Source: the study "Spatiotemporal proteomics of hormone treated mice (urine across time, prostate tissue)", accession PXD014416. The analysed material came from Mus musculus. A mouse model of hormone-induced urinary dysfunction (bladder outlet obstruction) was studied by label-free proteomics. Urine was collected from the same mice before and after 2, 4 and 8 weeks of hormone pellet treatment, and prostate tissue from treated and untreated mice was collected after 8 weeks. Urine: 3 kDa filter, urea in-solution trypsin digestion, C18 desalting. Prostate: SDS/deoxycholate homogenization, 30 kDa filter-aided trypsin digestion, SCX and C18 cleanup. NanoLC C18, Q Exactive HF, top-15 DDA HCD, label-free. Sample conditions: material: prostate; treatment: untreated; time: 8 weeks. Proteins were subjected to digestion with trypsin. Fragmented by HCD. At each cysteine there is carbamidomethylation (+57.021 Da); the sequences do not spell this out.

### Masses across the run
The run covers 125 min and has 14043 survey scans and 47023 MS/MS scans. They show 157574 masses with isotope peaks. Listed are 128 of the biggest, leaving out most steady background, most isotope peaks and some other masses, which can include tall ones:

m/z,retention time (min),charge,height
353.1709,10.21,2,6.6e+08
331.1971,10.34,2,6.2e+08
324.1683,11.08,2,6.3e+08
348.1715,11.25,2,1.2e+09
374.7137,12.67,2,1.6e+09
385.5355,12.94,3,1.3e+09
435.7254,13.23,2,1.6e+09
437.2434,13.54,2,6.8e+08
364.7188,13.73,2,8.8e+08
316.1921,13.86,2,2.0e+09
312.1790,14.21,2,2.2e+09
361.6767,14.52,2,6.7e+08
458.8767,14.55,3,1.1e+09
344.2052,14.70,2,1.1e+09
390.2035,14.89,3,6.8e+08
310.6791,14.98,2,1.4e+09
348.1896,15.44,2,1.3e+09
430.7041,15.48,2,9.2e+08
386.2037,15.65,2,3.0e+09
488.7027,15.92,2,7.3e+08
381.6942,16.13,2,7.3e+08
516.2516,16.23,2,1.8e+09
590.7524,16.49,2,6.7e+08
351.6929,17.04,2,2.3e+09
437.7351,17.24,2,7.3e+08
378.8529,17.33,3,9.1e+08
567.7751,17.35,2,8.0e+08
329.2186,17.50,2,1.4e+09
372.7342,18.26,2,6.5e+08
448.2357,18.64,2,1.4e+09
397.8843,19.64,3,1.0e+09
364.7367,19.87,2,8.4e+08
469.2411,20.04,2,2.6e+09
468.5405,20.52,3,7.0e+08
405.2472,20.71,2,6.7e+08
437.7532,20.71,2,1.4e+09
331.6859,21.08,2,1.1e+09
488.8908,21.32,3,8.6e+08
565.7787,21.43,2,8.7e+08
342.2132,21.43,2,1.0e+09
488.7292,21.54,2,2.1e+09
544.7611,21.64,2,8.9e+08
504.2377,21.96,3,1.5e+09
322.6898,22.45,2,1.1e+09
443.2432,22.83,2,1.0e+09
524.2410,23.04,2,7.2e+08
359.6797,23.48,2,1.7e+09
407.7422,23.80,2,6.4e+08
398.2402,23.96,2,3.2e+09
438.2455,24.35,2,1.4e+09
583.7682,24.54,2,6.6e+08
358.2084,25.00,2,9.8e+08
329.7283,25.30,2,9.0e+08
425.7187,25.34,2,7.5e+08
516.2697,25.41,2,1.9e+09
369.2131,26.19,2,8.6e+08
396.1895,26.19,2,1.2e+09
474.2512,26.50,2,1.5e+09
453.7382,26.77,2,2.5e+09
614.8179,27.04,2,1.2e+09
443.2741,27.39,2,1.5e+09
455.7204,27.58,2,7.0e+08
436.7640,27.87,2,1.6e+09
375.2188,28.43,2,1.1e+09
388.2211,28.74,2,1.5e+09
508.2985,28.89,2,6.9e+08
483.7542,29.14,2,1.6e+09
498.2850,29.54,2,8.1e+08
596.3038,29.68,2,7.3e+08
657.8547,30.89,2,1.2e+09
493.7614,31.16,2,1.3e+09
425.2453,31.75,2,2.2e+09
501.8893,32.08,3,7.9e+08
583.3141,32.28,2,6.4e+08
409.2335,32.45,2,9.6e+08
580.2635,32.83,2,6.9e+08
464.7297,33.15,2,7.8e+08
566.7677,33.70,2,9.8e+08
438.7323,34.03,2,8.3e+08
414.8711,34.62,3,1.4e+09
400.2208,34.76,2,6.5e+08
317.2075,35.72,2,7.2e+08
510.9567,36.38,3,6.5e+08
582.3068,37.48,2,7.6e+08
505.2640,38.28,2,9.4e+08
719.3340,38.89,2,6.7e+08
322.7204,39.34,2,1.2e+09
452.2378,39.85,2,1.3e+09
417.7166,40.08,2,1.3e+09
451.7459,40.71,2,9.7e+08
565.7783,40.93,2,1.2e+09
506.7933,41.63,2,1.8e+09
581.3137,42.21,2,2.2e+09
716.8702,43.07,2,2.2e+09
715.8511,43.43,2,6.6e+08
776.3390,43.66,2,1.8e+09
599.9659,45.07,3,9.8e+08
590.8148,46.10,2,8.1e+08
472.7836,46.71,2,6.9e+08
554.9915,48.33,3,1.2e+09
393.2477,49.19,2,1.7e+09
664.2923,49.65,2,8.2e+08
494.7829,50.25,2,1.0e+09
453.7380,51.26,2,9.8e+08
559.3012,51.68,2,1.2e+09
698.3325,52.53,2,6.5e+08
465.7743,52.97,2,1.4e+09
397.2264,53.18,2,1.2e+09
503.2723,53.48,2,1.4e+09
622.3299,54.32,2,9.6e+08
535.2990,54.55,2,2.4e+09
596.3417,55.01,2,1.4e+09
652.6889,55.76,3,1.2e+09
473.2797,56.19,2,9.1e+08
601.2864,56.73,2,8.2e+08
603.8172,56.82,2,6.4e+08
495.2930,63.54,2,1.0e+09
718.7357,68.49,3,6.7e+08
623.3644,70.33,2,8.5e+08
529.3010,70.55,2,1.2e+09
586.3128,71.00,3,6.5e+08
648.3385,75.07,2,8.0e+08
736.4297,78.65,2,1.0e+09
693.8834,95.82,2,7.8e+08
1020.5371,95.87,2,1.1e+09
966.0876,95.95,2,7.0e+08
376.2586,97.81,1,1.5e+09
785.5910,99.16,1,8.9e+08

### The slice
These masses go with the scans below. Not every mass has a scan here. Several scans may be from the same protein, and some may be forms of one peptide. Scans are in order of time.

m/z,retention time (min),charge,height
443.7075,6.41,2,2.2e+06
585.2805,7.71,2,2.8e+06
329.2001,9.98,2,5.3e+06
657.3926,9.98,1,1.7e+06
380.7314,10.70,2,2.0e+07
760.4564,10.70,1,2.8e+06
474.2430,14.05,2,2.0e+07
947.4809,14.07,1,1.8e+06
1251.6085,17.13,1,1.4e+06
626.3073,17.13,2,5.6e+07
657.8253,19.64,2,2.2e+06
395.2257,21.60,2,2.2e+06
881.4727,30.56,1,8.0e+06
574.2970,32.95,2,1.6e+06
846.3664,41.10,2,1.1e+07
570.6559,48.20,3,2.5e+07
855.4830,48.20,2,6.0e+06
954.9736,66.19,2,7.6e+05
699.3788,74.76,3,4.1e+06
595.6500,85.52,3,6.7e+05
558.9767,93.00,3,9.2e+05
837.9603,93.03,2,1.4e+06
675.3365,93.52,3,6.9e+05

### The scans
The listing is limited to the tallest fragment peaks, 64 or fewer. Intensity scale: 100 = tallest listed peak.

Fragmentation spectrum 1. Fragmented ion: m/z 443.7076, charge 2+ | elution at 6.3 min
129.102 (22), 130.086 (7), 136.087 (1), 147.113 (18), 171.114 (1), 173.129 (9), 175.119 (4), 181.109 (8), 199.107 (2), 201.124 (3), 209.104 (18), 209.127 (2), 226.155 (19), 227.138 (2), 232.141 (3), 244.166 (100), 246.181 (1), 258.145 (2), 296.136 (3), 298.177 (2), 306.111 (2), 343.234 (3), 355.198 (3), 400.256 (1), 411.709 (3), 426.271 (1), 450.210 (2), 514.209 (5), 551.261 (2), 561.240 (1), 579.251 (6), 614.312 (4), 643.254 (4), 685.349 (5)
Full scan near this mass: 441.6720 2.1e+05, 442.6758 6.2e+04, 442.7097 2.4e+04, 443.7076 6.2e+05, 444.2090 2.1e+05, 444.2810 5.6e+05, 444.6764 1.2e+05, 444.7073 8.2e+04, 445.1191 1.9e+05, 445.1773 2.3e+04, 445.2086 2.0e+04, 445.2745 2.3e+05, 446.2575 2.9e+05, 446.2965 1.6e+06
Sequence: HASM[+15.9949]AEPK, near certain, 99%
Protein: Beta-2-microglobulin (B2m, P01887)
Annotated peaks: 147.113 y1 | 244.166 y2 | 209.104 b2 | 296.136 b3 | 514.209 b5 | 643.254 b6 | 129.102 y1-H2O | 130.086 y1-NH3 | 226.155 y2-H2O | 227.138 y2-NH3 | 355.198 y3-H2O | 614.312 y6-CH4SO | 685.349 y7-CH4SO | 450.210 b5-CH4SO | 579.251 b6-CH4SO | 181.109 a2 | 411.709 precursor-CH4SO 2+ | 306.111 int ASM[+15.9949]

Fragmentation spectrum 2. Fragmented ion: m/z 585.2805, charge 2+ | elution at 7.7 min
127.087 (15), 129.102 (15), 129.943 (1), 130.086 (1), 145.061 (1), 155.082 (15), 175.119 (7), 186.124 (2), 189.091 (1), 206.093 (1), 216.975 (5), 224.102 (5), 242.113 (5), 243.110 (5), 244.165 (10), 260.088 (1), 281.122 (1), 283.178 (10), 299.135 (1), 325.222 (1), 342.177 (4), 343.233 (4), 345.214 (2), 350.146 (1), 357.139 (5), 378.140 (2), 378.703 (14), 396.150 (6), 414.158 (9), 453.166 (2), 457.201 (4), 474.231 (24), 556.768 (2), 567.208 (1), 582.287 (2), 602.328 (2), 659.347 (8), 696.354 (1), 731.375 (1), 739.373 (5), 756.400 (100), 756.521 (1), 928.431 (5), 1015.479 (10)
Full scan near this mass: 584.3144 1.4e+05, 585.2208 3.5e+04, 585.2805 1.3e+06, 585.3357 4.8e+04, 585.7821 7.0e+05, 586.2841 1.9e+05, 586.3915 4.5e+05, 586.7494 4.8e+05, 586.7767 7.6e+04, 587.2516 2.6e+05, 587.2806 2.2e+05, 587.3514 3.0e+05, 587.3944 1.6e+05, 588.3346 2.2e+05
Sequence: GPSGDPGKP[+15.9949]GER, likely, 70%
Protein: Collagen alpha-2(I) chain (Col1a2, Q01149), if the peptide is right
Annotated peaks: 175.119 y1 | 474.231 y4 | 602.328 y5 | 659.347 y6 | 756.400 y7 | 378.703 y7 2+ | 1015.479 y10 | 556.768 y11 2+ | 155.082 b2 | 242.113 b3 | 299.135 b4 | 414.158 b5 | 457.201 y4-NH3 | 739.373 y7-NH3 | 224.102 b3-H2O | 281.122 b4-H2O | 396.150 b5-H2O | 127.087 a2 | 145.061 int SG | 186.124 int GK | 260.088 int SGD | 283.178 int PGK | 357.139 int PSGD | 582.287 int PGKP[+15.9949]GE

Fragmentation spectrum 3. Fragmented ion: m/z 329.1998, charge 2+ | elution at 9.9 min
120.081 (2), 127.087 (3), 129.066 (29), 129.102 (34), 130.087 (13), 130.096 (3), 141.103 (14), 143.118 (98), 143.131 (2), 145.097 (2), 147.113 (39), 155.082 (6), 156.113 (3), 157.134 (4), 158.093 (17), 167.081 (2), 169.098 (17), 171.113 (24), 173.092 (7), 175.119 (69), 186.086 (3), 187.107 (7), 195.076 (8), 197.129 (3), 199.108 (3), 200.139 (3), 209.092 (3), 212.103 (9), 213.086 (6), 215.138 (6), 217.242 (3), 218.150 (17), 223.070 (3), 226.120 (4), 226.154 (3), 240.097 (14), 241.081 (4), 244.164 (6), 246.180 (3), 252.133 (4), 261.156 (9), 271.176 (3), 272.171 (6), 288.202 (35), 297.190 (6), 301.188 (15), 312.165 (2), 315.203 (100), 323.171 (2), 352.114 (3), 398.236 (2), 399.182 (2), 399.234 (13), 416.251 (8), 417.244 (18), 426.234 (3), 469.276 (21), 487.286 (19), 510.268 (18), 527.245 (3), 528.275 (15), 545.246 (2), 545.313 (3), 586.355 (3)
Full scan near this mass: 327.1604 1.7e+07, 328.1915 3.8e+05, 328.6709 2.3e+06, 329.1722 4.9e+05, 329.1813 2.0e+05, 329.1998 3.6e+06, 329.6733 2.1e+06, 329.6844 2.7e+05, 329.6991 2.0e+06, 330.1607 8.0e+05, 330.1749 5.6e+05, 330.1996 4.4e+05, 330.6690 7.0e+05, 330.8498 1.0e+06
Sequence: AVATPAK, near certain, 99%
Protein: Nucleolin (Ncl, P09405)
Annotated peaks: 147.113 y1 | 218.150 y2 | 315.203 y3 | 416.251 y4 | 487.286 y5 | 586.355 y6 | 171.113 b2 | 129.102 y1-H2O | 130.087 y1-NH3 | 200.139 y2-H2O | 297.190 y3-H2O | 398.236 y4-H2O | 469.276 y5-H2O | 143.118 a2 | 141.103 int PA-CO | 145.097 int AT-CO | 155.082 int AT-H2O | 169.098 int PA | 173.092 int AT | 199.108 int TP

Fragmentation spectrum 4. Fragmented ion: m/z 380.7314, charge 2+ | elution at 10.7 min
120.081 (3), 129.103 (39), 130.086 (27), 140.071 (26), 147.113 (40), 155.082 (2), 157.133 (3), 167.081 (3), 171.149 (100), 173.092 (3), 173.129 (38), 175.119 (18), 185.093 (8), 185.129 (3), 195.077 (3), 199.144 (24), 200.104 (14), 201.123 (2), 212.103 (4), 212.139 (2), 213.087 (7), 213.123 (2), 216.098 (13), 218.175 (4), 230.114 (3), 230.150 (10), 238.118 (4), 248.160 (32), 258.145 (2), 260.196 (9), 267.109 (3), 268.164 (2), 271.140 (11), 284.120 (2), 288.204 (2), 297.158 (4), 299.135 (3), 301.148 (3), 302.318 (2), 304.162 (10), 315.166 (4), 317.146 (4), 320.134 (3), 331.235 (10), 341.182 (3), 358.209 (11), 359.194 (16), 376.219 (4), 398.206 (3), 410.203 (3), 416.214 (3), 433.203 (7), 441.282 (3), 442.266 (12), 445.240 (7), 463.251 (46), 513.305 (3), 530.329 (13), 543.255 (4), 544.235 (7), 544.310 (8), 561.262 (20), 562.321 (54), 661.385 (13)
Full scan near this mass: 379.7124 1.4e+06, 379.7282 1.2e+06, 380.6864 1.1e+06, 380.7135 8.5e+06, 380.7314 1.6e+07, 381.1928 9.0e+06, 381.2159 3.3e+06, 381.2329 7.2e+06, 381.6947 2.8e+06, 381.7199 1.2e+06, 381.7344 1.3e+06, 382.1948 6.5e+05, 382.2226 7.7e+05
Sequence: VVVSQTK, near certain, 99%
Protein: Nucleolin (Ncl, P09405)
Annotated peaks: 147.113 y1 | 248.160 y2 | 376.219 y3 | 463.251 y4 | 562.321 y5 | 661.385 y6 | 199.144 b2 | 513.305 b5 | 129.103 y1-H2O | 130.086 y1-NH3 | 230.150 y2-H2O | 358.209 y3-H2O | 359.194 y3-NH3 | 445.240 y4-H2O | 544.310 y5-H2O | 171.149 a2 | 212.103 int QT-H2O | 216.098 int SQ | 230.114 int QT | 297.158 int VSQ-H2O | 299.135 int SQT-H2O | 315.166 int VSQ | 317.146 int SQT | 416.214 int VSQT

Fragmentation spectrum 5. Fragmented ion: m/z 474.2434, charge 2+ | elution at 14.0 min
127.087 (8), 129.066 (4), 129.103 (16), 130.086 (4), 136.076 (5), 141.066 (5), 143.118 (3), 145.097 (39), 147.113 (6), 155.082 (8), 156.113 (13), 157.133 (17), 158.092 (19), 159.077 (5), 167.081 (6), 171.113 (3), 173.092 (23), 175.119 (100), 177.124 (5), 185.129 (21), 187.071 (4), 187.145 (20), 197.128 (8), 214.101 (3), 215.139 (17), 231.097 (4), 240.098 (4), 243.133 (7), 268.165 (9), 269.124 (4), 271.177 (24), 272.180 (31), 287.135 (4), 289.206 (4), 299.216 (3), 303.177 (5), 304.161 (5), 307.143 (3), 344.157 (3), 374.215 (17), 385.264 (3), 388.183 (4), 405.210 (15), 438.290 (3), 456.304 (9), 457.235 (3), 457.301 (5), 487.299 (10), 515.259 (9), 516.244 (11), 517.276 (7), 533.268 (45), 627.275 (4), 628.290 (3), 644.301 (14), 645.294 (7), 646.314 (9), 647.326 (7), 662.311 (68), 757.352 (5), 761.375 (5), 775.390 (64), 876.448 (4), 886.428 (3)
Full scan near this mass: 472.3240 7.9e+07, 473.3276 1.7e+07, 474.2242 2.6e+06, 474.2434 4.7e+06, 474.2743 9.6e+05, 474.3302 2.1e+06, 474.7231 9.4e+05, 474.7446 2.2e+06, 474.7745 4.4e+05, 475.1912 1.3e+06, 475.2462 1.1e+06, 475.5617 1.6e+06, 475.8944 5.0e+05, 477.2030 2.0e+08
Sequence: ATLEQTER, near certain, 99%
Protein: Myosin-1 (Myh1, Q5SX40) (or a close relative)
Annotated peaks: 175.119 y1 | 304.161 y2 | 405.210 y3 | 533.268 y4 | 662.311 y5 | 775.390 y6 | 876.448 y7 | 173.092 b2 | 158.092 y1-NH3 | 287.135 y2-NH3 | 388.183 y3-NH3 | 515.259 y4-H2O | 516.244 y4-NH3 | 644.301 y5-H2O | 155.082 b2-H2O | 268.165 b3-H2O | 145.097 a2 | 187.145 int TL-CO | 197.128 int TL-H2O | 215.139 int TL | 231.097 int TE | 243.133 int LE

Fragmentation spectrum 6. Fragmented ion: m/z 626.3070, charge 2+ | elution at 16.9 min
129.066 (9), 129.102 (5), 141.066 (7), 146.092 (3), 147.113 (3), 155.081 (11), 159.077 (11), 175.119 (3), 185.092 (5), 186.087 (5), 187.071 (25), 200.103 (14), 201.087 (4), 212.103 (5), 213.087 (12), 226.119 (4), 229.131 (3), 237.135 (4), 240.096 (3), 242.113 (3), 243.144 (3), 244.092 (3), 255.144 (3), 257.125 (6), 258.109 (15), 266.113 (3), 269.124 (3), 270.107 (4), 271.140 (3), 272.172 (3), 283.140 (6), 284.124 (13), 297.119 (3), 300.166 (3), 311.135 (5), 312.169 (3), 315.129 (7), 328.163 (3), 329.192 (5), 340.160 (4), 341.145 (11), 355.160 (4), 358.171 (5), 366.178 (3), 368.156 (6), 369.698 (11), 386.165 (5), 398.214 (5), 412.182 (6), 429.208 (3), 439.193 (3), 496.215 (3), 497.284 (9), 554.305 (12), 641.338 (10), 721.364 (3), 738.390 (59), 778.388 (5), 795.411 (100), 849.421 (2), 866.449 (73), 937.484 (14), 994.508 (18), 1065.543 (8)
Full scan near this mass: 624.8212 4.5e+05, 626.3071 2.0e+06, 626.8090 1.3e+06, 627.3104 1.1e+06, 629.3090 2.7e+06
Sequence: GEAGAAGPSGPAGPR, near certain, 99%
Protein: Collagen alpha-2(I) chain (Col1a2, Q01149)
Annotated peaks: 175.119 y1 | 272.172 y2 | 329.192 y3 | 497.284 y5 | 554.305 y6 | 641.338 y7 | 738.390 y8 | 369.698 y8 2+ | 795.411 y9 | 398.214 y9 2+ | 866.449 y10 | 937.484 y11 | 994.508 y12 | 1065.543 y13 | 187.071 b2 | 258.109 b3 | 315.129 b4 | 386.165 b5 | 255.144 y2-NH3 | 312.169 y3-NH3 | 721.364 y8-NH3 | 778.388 y9-NH3 | 849.421 y10-NH3 | 240.096 b3-H2O | 297.119 b4-H2O | 368.156 b5-H2O | 439.193 b6-H2O | 496.215 b7-H2O | 159.077 a2 | 358.171 a5 | 129.066 int AG | 155.081 int GP | 185.092 int PS | 200.103 int AGA | 201.087 int EA | 226.119 int AGP | 242.113 int GPS | 257.125 int GAAG | 271.140 int AGAA | 283.140 int GPAG

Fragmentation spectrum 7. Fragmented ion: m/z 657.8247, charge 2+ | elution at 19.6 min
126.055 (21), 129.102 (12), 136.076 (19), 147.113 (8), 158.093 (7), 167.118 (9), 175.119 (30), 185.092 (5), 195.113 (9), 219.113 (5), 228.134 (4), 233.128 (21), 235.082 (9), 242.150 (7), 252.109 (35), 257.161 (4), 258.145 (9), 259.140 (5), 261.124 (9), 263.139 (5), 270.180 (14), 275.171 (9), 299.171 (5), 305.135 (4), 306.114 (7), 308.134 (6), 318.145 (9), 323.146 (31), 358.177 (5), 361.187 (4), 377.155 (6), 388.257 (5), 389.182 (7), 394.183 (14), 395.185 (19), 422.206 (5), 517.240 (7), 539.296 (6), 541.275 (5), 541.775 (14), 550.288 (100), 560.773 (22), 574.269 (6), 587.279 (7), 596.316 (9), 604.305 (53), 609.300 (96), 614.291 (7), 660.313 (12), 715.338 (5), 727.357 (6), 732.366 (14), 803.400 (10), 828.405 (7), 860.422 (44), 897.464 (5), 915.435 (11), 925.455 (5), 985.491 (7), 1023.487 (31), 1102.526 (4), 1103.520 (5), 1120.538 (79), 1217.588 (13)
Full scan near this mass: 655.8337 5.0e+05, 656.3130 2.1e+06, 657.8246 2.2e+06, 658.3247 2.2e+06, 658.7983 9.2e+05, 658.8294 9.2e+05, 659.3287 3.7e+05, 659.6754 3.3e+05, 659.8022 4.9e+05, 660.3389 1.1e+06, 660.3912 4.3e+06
Sequence: PPPYGAQPSSSAR, near certain, 99%
Protein: Gag-Pol polyprotein (gag-pro-pol, G4V4Z1)
Annotated peaks: 175.119 y1 | 604.305 y6 | 732.366 y7 | 803.400 y8 | 860.422 y9 | 1023.487 y10 | 1120.538 y11 | 560.773 y11 2+ | 1217.588 y12 | 609.300 y12 2+ | 195.113 b2 | 158.093 y1-NH3 | 587.279 y6-NH3 | 715.338 y7-NH3 | 422.206 y9-NH3 2+ | 1102.526 y11-H2O | 1103.520 y11-NH3 | 167.118 a2 | 185.092 int PS | 233.128 int PY-CO | 261.124 int PY | 318.145 int PYG | 358.177 int PPY | 389.182 int PYGA | 517.240 int PYGAQ | 614.291 int PPYGAQ | 136.076 immonium Y

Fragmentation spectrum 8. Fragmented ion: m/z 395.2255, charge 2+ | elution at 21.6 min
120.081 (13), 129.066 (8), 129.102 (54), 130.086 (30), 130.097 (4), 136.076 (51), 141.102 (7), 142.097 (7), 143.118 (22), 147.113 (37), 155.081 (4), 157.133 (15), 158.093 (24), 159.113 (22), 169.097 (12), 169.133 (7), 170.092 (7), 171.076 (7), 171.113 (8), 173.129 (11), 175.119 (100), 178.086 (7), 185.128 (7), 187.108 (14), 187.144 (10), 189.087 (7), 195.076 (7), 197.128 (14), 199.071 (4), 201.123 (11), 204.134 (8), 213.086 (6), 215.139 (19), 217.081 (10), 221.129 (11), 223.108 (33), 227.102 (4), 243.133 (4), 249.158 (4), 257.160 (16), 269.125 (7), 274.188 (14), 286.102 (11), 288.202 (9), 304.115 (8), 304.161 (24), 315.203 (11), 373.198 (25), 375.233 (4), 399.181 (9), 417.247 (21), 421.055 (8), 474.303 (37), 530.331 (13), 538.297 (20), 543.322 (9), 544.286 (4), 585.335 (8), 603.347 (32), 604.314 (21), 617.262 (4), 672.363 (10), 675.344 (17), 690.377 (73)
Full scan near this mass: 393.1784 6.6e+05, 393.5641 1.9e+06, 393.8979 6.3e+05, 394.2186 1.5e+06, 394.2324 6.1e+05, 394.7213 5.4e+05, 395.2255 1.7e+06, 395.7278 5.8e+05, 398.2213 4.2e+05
Sequence: VSESLVR, near certain, 98%
Protein: E3 ubiquitin-protein ligase UBR4 (Ubr4, A2AN08)
Annotated peaks: 175.119 y1 | 274.188 y2 | 474.303 y4 | 603.347 y5 | 690.377 y6 | 187.108 b2 | 158.093 y1-NH3 | 257.160 y2-NH3 | 585.335 y5-H2O | 672.363 y6-H2O | 169.097 b2-H2O | 159.113 a2 | 286.102 int SES-H2O | 304.115 int SES

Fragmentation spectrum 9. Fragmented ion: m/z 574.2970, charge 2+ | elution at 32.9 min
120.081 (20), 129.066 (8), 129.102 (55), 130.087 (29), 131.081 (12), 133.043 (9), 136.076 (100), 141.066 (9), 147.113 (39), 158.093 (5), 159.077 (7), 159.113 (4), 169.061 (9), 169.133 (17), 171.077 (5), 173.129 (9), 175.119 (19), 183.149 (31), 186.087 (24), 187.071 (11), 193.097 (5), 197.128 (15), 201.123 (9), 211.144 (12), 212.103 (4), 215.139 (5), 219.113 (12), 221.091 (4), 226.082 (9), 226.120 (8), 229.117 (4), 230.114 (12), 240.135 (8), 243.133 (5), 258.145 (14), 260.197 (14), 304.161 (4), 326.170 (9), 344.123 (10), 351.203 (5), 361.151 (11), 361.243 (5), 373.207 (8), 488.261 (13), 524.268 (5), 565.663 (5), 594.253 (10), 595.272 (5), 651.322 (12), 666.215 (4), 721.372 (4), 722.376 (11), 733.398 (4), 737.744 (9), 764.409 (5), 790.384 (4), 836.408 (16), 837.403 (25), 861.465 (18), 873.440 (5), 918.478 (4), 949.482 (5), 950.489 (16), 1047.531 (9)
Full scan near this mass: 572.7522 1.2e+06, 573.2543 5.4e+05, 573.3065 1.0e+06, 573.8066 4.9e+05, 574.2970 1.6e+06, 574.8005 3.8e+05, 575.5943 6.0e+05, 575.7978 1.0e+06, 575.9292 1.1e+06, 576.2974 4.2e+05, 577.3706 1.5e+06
Sequence: ANTPLYHGFK, near certain, 99%
Protein: E3 ubiquitin-protein ligase UBR4 (Ubr4, A2AN08)
Annotated peaks: 147.113 y1 | 351.203 y3 | 488.261 y4 | 651.322 y5 | 326.170 y5 2+ | 764.409 y6 | 861.465 y7 | 186.087 b2 | 129.102 y1-H2O | 130.087 y1-NH3 | 169.061 b2-NH3 | 836.408 b8-H2O | 158.093 a2 | 183.149 int PL-CO | 211.144 int PL | 120.081 immonium F | 136.076 immonium Y

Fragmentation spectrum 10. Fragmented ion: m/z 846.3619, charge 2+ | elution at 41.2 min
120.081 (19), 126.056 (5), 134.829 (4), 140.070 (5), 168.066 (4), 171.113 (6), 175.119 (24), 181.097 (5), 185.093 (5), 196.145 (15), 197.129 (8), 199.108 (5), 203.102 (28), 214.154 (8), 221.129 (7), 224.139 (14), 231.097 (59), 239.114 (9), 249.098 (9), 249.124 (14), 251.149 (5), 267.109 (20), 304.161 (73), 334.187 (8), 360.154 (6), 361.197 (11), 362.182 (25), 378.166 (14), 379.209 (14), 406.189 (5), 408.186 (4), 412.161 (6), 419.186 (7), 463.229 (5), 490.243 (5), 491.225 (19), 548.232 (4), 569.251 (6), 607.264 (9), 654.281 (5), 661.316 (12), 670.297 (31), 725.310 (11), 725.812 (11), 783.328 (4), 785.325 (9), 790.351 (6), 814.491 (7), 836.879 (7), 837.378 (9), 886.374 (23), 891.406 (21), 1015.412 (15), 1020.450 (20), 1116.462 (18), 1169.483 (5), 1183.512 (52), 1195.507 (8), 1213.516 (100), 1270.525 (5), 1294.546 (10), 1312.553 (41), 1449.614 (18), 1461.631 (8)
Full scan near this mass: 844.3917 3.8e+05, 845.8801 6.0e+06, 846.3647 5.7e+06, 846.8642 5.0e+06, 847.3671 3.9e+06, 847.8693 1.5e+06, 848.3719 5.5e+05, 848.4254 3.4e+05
Sequence: TEFTPTETDTYACR, near certain, 99%
Protein: Beta-2-microglobulin (B2m, P01887)
Annotated peaks: 175.119 y1 | 406.189 y3 | 569.251 y4 | 670.297 y5 | 785.325 y6 | 886.374 y7 | 1015.412 y8 | 1116.462 y9 | 1213.516 y10 | 607.264 y10 2+ | 1461.631 y12 | 231.097 b2 | 378.166 b3 | 1195.507 y10-H2O | 360.154 b3-H2O | 203.102 a2 | 120.081 immonium F

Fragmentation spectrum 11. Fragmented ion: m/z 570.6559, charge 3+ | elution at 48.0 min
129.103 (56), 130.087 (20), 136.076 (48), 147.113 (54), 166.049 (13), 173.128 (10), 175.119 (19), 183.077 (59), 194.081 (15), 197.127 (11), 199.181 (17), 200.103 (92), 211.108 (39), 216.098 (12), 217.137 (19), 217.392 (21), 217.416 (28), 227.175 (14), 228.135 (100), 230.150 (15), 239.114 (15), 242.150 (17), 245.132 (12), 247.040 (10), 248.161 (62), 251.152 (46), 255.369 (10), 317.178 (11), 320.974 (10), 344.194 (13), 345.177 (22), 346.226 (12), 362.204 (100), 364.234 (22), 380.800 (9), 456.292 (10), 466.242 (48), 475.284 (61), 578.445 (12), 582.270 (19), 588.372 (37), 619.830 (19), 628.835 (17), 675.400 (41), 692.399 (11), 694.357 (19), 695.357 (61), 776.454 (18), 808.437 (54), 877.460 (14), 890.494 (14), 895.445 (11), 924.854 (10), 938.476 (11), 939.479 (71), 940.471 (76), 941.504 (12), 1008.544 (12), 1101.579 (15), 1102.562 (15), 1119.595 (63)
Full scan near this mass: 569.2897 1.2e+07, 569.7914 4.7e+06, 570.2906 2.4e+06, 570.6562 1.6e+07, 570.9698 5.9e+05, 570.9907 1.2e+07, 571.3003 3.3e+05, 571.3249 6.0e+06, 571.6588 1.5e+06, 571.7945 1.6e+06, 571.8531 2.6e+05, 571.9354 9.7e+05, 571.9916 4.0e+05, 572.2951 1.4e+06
Sequence: VQLLHTQNTSLINTK, near certain, 99%
Protein: Myosin-1 (Myh1, Q5SX40) (or a close relative)
Annotated peaks: 147.113 y1 | 248.161 y2 | 362.204 y3 | 475.284 y4 | 588.372 y5 | 675.400 y6 | 776.454 y7 | 890.494 y8 | 1119.595 y10 | 628.835 y11 2+ | 228.135 b2 | 692.399 b6 | 129.103 y1-H2O | 130.087 y1-NH3 | 230.150 y2-H2O | 344.194 y3-H2O | 345.177 y3-NH3 | 1101.579 y10-H2O | 1102.562 y10-NH3 | 619.830 y11-H2O 2+ | 211.108 b2-NH3 | 199.181 int LL-CO | 216.098 int NT | 227.175 int LL | 239.114 int HT | 242.150 int QL | 251.152 int LH | 364.234 int LLH

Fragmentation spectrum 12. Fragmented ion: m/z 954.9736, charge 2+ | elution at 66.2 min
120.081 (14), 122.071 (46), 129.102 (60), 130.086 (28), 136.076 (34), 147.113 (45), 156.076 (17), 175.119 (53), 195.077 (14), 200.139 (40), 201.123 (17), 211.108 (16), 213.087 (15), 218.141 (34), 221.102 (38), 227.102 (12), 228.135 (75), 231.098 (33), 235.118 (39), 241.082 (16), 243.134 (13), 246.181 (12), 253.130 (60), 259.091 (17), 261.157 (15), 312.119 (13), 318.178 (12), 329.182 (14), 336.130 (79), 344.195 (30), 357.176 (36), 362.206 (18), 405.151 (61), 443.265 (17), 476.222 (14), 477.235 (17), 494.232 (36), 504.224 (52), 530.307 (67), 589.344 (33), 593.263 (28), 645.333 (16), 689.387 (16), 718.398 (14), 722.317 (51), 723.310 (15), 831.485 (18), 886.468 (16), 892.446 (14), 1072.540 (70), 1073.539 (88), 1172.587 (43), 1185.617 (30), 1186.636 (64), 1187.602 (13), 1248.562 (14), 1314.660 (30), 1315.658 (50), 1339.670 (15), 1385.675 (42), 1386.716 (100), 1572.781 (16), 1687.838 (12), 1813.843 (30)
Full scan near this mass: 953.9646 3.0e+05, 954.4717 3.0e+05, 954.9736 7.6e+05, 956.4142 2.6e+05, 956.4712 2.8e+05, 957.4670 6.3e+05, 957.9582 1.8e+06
Sequence: HADTVAELGEQIDNLQR, very likely, 95%
Protein: a variant or close relative of Myosin-1 (Myh1, Q5SX40)
Annotated peaks: 175.119 y1 | 530.307 y4 | 645.333 y5 | 886.468 y7 | 1072.540 y9 | 1185.617 y10 | 1314.660 y11 | 1385.675 y12 | 1073.539 y9 iso1

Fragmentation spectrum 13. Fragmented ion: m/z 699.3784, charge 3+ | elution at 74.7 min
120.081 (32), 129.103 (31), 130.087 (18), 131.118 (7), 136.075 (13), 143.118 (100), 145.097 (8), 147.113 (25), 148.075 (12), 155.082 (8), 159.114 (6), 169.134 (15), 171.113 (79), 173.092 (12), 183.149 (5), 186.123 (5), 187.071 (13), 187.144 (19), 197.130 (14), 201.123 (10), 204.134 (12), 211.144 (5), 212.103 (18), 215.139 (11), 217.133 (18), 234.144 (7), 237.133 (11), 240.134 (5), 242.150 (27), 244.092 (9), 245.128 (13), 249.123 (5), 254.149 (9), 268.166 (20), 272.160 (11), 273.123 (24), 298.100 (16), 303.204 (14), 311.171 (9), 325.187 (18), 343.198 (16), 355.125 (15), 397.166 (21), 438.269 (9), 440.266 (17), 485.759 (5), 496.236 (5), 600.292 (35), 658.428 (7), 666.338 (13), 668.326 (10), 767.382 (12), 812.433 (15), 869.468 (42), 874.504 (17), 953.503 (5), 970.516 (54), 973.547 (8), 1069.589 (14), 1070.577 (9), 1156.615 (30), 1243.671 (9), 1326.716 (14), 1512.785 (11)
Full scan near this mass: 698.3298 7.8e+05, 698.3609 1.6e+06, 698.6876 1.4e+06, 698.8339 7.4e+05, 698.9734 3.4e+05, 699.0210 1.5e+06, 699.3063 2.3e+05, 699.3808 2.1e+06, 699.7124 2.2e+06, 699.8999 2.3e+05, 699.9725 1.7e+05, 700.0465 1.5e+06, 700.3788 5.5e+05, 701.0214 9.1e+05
Sequence: AVATLQGEGLSVTGIVCHVGK, near certain, 99%
Protein: Dehydrogenase/reductase SDR family member 4 (Dhrs4, Q99LB2)
Annotated peaks: 147.113 y1 | 204.134 y2 | 303.204 y3 | 440.266 y4 | 600.292 y5 | 869.468 y8 | 970.516 y9 | 485.759 y9 2+ | 1069.589 y10 | 1156.615 y11 | 1326.716 y13 | 1512.785 y15 | 171.113 b2 | 242.150 b3 | 343.198 b4 | 129.103 y1-H2O | 130.087 y1-NH3 | 186.123 y2-H2O | 325.187 b4-H2O | 438.269 b5-H2O | 143.118 a2 | 145.097 int AT-CO | 155.082 int AT-H2O | 173.092 int AT | 187.071 int GE | 187.144 int TL-CO | 197.130 int TL-H2O | 201.123 int LS | 215.139 int TL | 237.133 int HV | 244.092 int GEG | 254.149 int VAT-H2O | 272.160 int VAT | 397.166 int VCH | 496.236 int VCHV

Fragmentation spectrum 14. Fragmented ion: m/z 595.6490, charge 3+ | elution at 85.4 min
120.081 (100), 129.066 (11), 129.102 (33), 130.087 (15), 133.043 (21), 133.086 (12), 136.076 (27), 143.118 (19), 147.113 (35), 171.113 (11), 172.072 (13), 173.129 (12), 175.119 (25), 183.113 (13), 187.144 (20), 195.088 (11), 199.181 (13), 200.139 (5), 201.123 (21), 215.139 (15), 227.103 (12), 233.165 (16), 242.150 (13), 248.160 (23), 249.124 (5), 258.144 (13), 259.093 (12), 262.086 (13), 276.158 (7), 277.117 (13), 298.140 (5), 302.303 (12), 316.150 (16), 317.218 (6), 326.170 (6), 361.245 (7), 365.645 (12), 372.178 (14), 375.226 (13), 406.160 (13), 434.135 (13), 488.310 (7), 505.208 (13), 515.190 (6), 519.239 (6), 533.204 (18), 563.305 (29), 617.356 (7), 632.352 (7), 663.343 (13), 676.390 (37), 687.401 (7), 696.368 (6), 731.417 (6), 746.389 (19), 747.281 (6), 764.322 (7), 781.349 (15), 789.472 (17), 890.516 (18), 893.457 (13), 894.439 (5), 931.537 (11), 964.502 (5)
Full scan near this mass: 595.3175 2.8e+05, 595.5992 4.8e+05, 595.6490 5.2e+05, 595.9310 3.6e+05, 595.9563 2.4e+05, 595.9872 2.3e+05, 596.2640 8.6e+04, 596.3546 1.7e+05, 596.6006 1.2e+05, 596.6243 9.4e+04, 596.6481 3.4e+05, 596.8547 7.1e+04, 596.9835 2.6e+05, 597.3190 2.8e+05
Sequence: NGGLGHMNITLLSDITK isolated at M+1, very likely, 90%
Protein: Thioredoxin-dependent peroxide reductase, mitochondrial (Prdx3, P20108)
Annotated peaks: 147.113 y1 | 248.160 y2 | 361.245 y3 | 563.305 y5 | 676.390 y6 | 789.472 y7 | 890.516 y8 | 172.072 b2 | 781.349 b8 | 129.102 y1-H2O | 130.087 y1-NH3 | 764.322 b8-NH3 | 298.140 int LSD-H2O | 316.150 int LSD

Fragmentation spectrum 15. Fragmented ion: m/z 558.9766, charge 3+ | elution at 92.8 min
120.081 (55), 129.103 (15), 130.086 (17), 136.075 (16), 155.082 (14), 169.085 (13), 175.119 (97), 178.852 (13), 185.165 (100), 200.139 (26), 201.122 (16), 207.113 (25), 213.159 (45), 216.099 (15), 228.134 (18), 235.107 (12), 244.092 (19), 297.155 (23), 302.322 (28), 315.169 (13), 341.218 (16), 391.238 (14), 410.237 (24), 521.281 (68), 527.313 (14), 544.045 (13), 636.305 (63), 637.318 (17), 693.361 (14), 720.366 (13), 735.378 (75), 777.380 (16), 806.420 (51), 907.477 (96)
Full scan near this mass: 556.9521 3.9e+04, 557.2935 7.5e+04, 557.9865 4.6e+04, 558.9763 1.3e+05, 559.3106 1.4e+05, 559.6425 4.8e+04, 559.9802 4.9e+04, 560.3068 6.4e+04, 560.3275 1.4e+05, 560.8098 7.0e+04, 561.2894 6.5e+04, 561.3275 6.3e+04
Sequence: IVQSVIQTAVDQFAR, near certain, 99%
Protein: A-kinase anchor protein 12 (Akap12, Q9WTQ5)
Annotated peaks: 175.119 y1 | 521.281 y4 | 636.305 y5 | 735.378 y6 | 806.420 y7 | 907.477 y8 | 213.159 b2 | 341.218 b3 | 527.313 b5 | 410.237 b4-H2O | 185.165 a2 | 200.139 int VQ-CO | 216.099 int QS | 228.134 int VQ | 244.092 int DQ | 120.081 immonium F

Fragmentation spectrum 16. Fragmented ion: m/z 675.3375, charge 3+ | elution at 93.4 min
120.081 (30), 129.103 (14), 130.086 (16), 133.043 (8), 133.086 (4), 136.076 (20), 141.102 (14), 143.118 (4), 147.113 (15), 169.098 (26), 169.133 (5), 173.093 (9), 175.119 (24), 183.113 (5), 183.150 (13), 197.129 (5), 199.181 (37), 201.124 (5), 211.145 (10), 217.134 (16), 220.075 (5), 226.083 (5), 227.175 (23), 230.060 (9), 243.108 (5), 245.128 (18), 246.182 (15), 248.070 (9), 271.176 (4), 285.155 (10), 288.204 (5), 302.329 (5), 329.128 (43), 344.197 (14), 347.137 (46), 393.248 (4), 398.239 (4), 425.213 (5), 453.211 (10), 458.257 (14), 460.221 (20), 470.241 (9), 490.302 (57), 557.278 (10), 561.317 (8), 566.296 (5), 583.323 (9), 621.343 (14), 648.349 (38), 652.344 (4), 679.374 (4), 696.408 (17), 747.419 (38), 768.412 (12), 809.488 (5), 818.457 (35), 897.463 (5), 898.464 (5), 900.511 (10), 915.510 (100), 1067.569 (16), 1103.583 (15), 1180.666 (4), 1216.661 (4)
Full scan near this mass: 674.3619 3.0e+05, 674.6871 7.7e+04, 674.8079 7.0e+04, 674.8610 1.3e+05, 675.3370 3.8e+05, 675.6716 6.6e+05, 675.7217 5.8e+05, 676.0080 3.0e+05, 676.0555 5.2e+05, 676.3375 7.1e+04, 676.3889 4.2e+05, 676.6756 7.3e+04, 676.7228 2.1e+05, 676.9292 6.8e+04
Sequence: CSVLPLSQNQEFMPFVK, near certain, 99%
Protein: Glycine--tRNA ligase (Gars1, Q9CZD3)
Annotated peaks: 147.113 y1 | 246.182 y2 | 393.248 y3 | 197.129 y3 2+ | 490.302 y4 | 621.343 y5 | 768.412 y6 | 897.463 y7 | 248.070 b2 | 347.137 b3 | 460.221 b4 | 557.278 b5 | 129.103 y1-H2O | 130.086 y1-NH3 | 230.060 b2-H2O | 329.128 b3-H2O | 652.344 b6-H2O | 133.043 a1 | 220.075 a2 | 344.197 int PFV | 120.081 immonium F | 898.464 y7 iso1
Likely co-fragmented peptide: LIIGQNGILSTPAVSCIIR/3 at m/z 675.72, with 175.119 y1 | 227.175 b2 | 288.204 y2 | 561.317 y4 | 648.349 y5 | 696.408 b7 | 747.419 y6 | 809.488 b8 | 818.457 y7 | 915.510 y8 | 1103.583 y10

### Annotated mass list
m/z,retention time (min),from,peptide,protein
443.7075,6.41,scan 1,HASM[+15.9949]AEPK,B2m
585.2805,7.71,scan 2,GPSGDPGKP[+15.9949]GER (uncertain),"Col1a2, if the peptide is right"
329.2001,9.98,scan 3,AVATPAK,Ncl
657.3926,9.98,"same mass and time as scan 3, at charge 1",AVATPAK,Ncl
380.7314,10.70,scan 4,VVVSQTK,Ncl
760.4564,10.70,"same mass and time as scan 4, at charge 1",VVVSQTK,Ncl
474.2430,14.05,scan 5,ATLEQTER,Myh1 (or a close relative)
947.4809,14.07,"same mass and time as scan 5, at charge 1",ATLEQTER,Myh1 (or a close relative)
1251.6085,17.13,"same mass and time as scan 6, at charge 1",GEAGAAGPSGPAGPR,Col1a2
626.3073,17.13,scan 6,GEAGAAGPSGPAGPR,Col1a2
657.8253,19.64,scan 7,PPPYGAQPSSSAR,gag-pro-pol
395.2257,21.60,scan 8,VSESLVR,Ubr4
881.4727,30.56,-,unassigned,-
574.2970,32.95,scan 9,ANTPLYHGFK,Ubr4
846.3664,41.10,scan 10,TEFTPTETDTYACR,B2m
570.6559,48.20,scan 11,VQLLHTQNTSLINTK,Myh1 (or a close relative)
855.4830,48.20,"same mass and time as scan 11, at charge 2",VQLLHTQNTSLINTK,Myh1 (or a close relative)
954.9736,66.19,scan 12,HADTVAELGEQIDNLQR,a variant or close relative of Myh1
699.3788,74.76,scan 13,AVATLQGEGLSVTGIVCHVGK,Dhrs4
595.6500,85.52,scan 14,NGGLGHMNITLLSDITK isolated at M+1,Prdx3
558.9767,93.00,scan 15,IVQSVIQTAVDQFAR,Akap12
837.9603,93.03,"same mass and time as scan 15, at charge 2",IVQSVIQTAVDQFAR,Akap12
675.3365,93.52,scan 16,CSVLPLSQNQEFMPFVK,Gars1

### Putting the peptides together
- Scans 1 and 10: 2 peptides of Beta-2-microglobulin (B2m, P01887). These scans cover residues 88-101 and 104-111 of its 119 residues.
- Scans 3 and 4: 2 peptides of Nucleolin (Ncl, P09405). These scans cover residues 64-70 and 89-95 of its 707 residues.
- Scans 5, 11 and 12: 3 peptides of Myosin-1 (Myh1, Q5SX40) or of its close relatives.
- Scans 8 and 9: 2 peptides of E3 ubiquitin-protein ligase UBR4 (Ubr4, A2AN08). These scans cover residues 903-912 and 1750-1756 of its 5180 residues.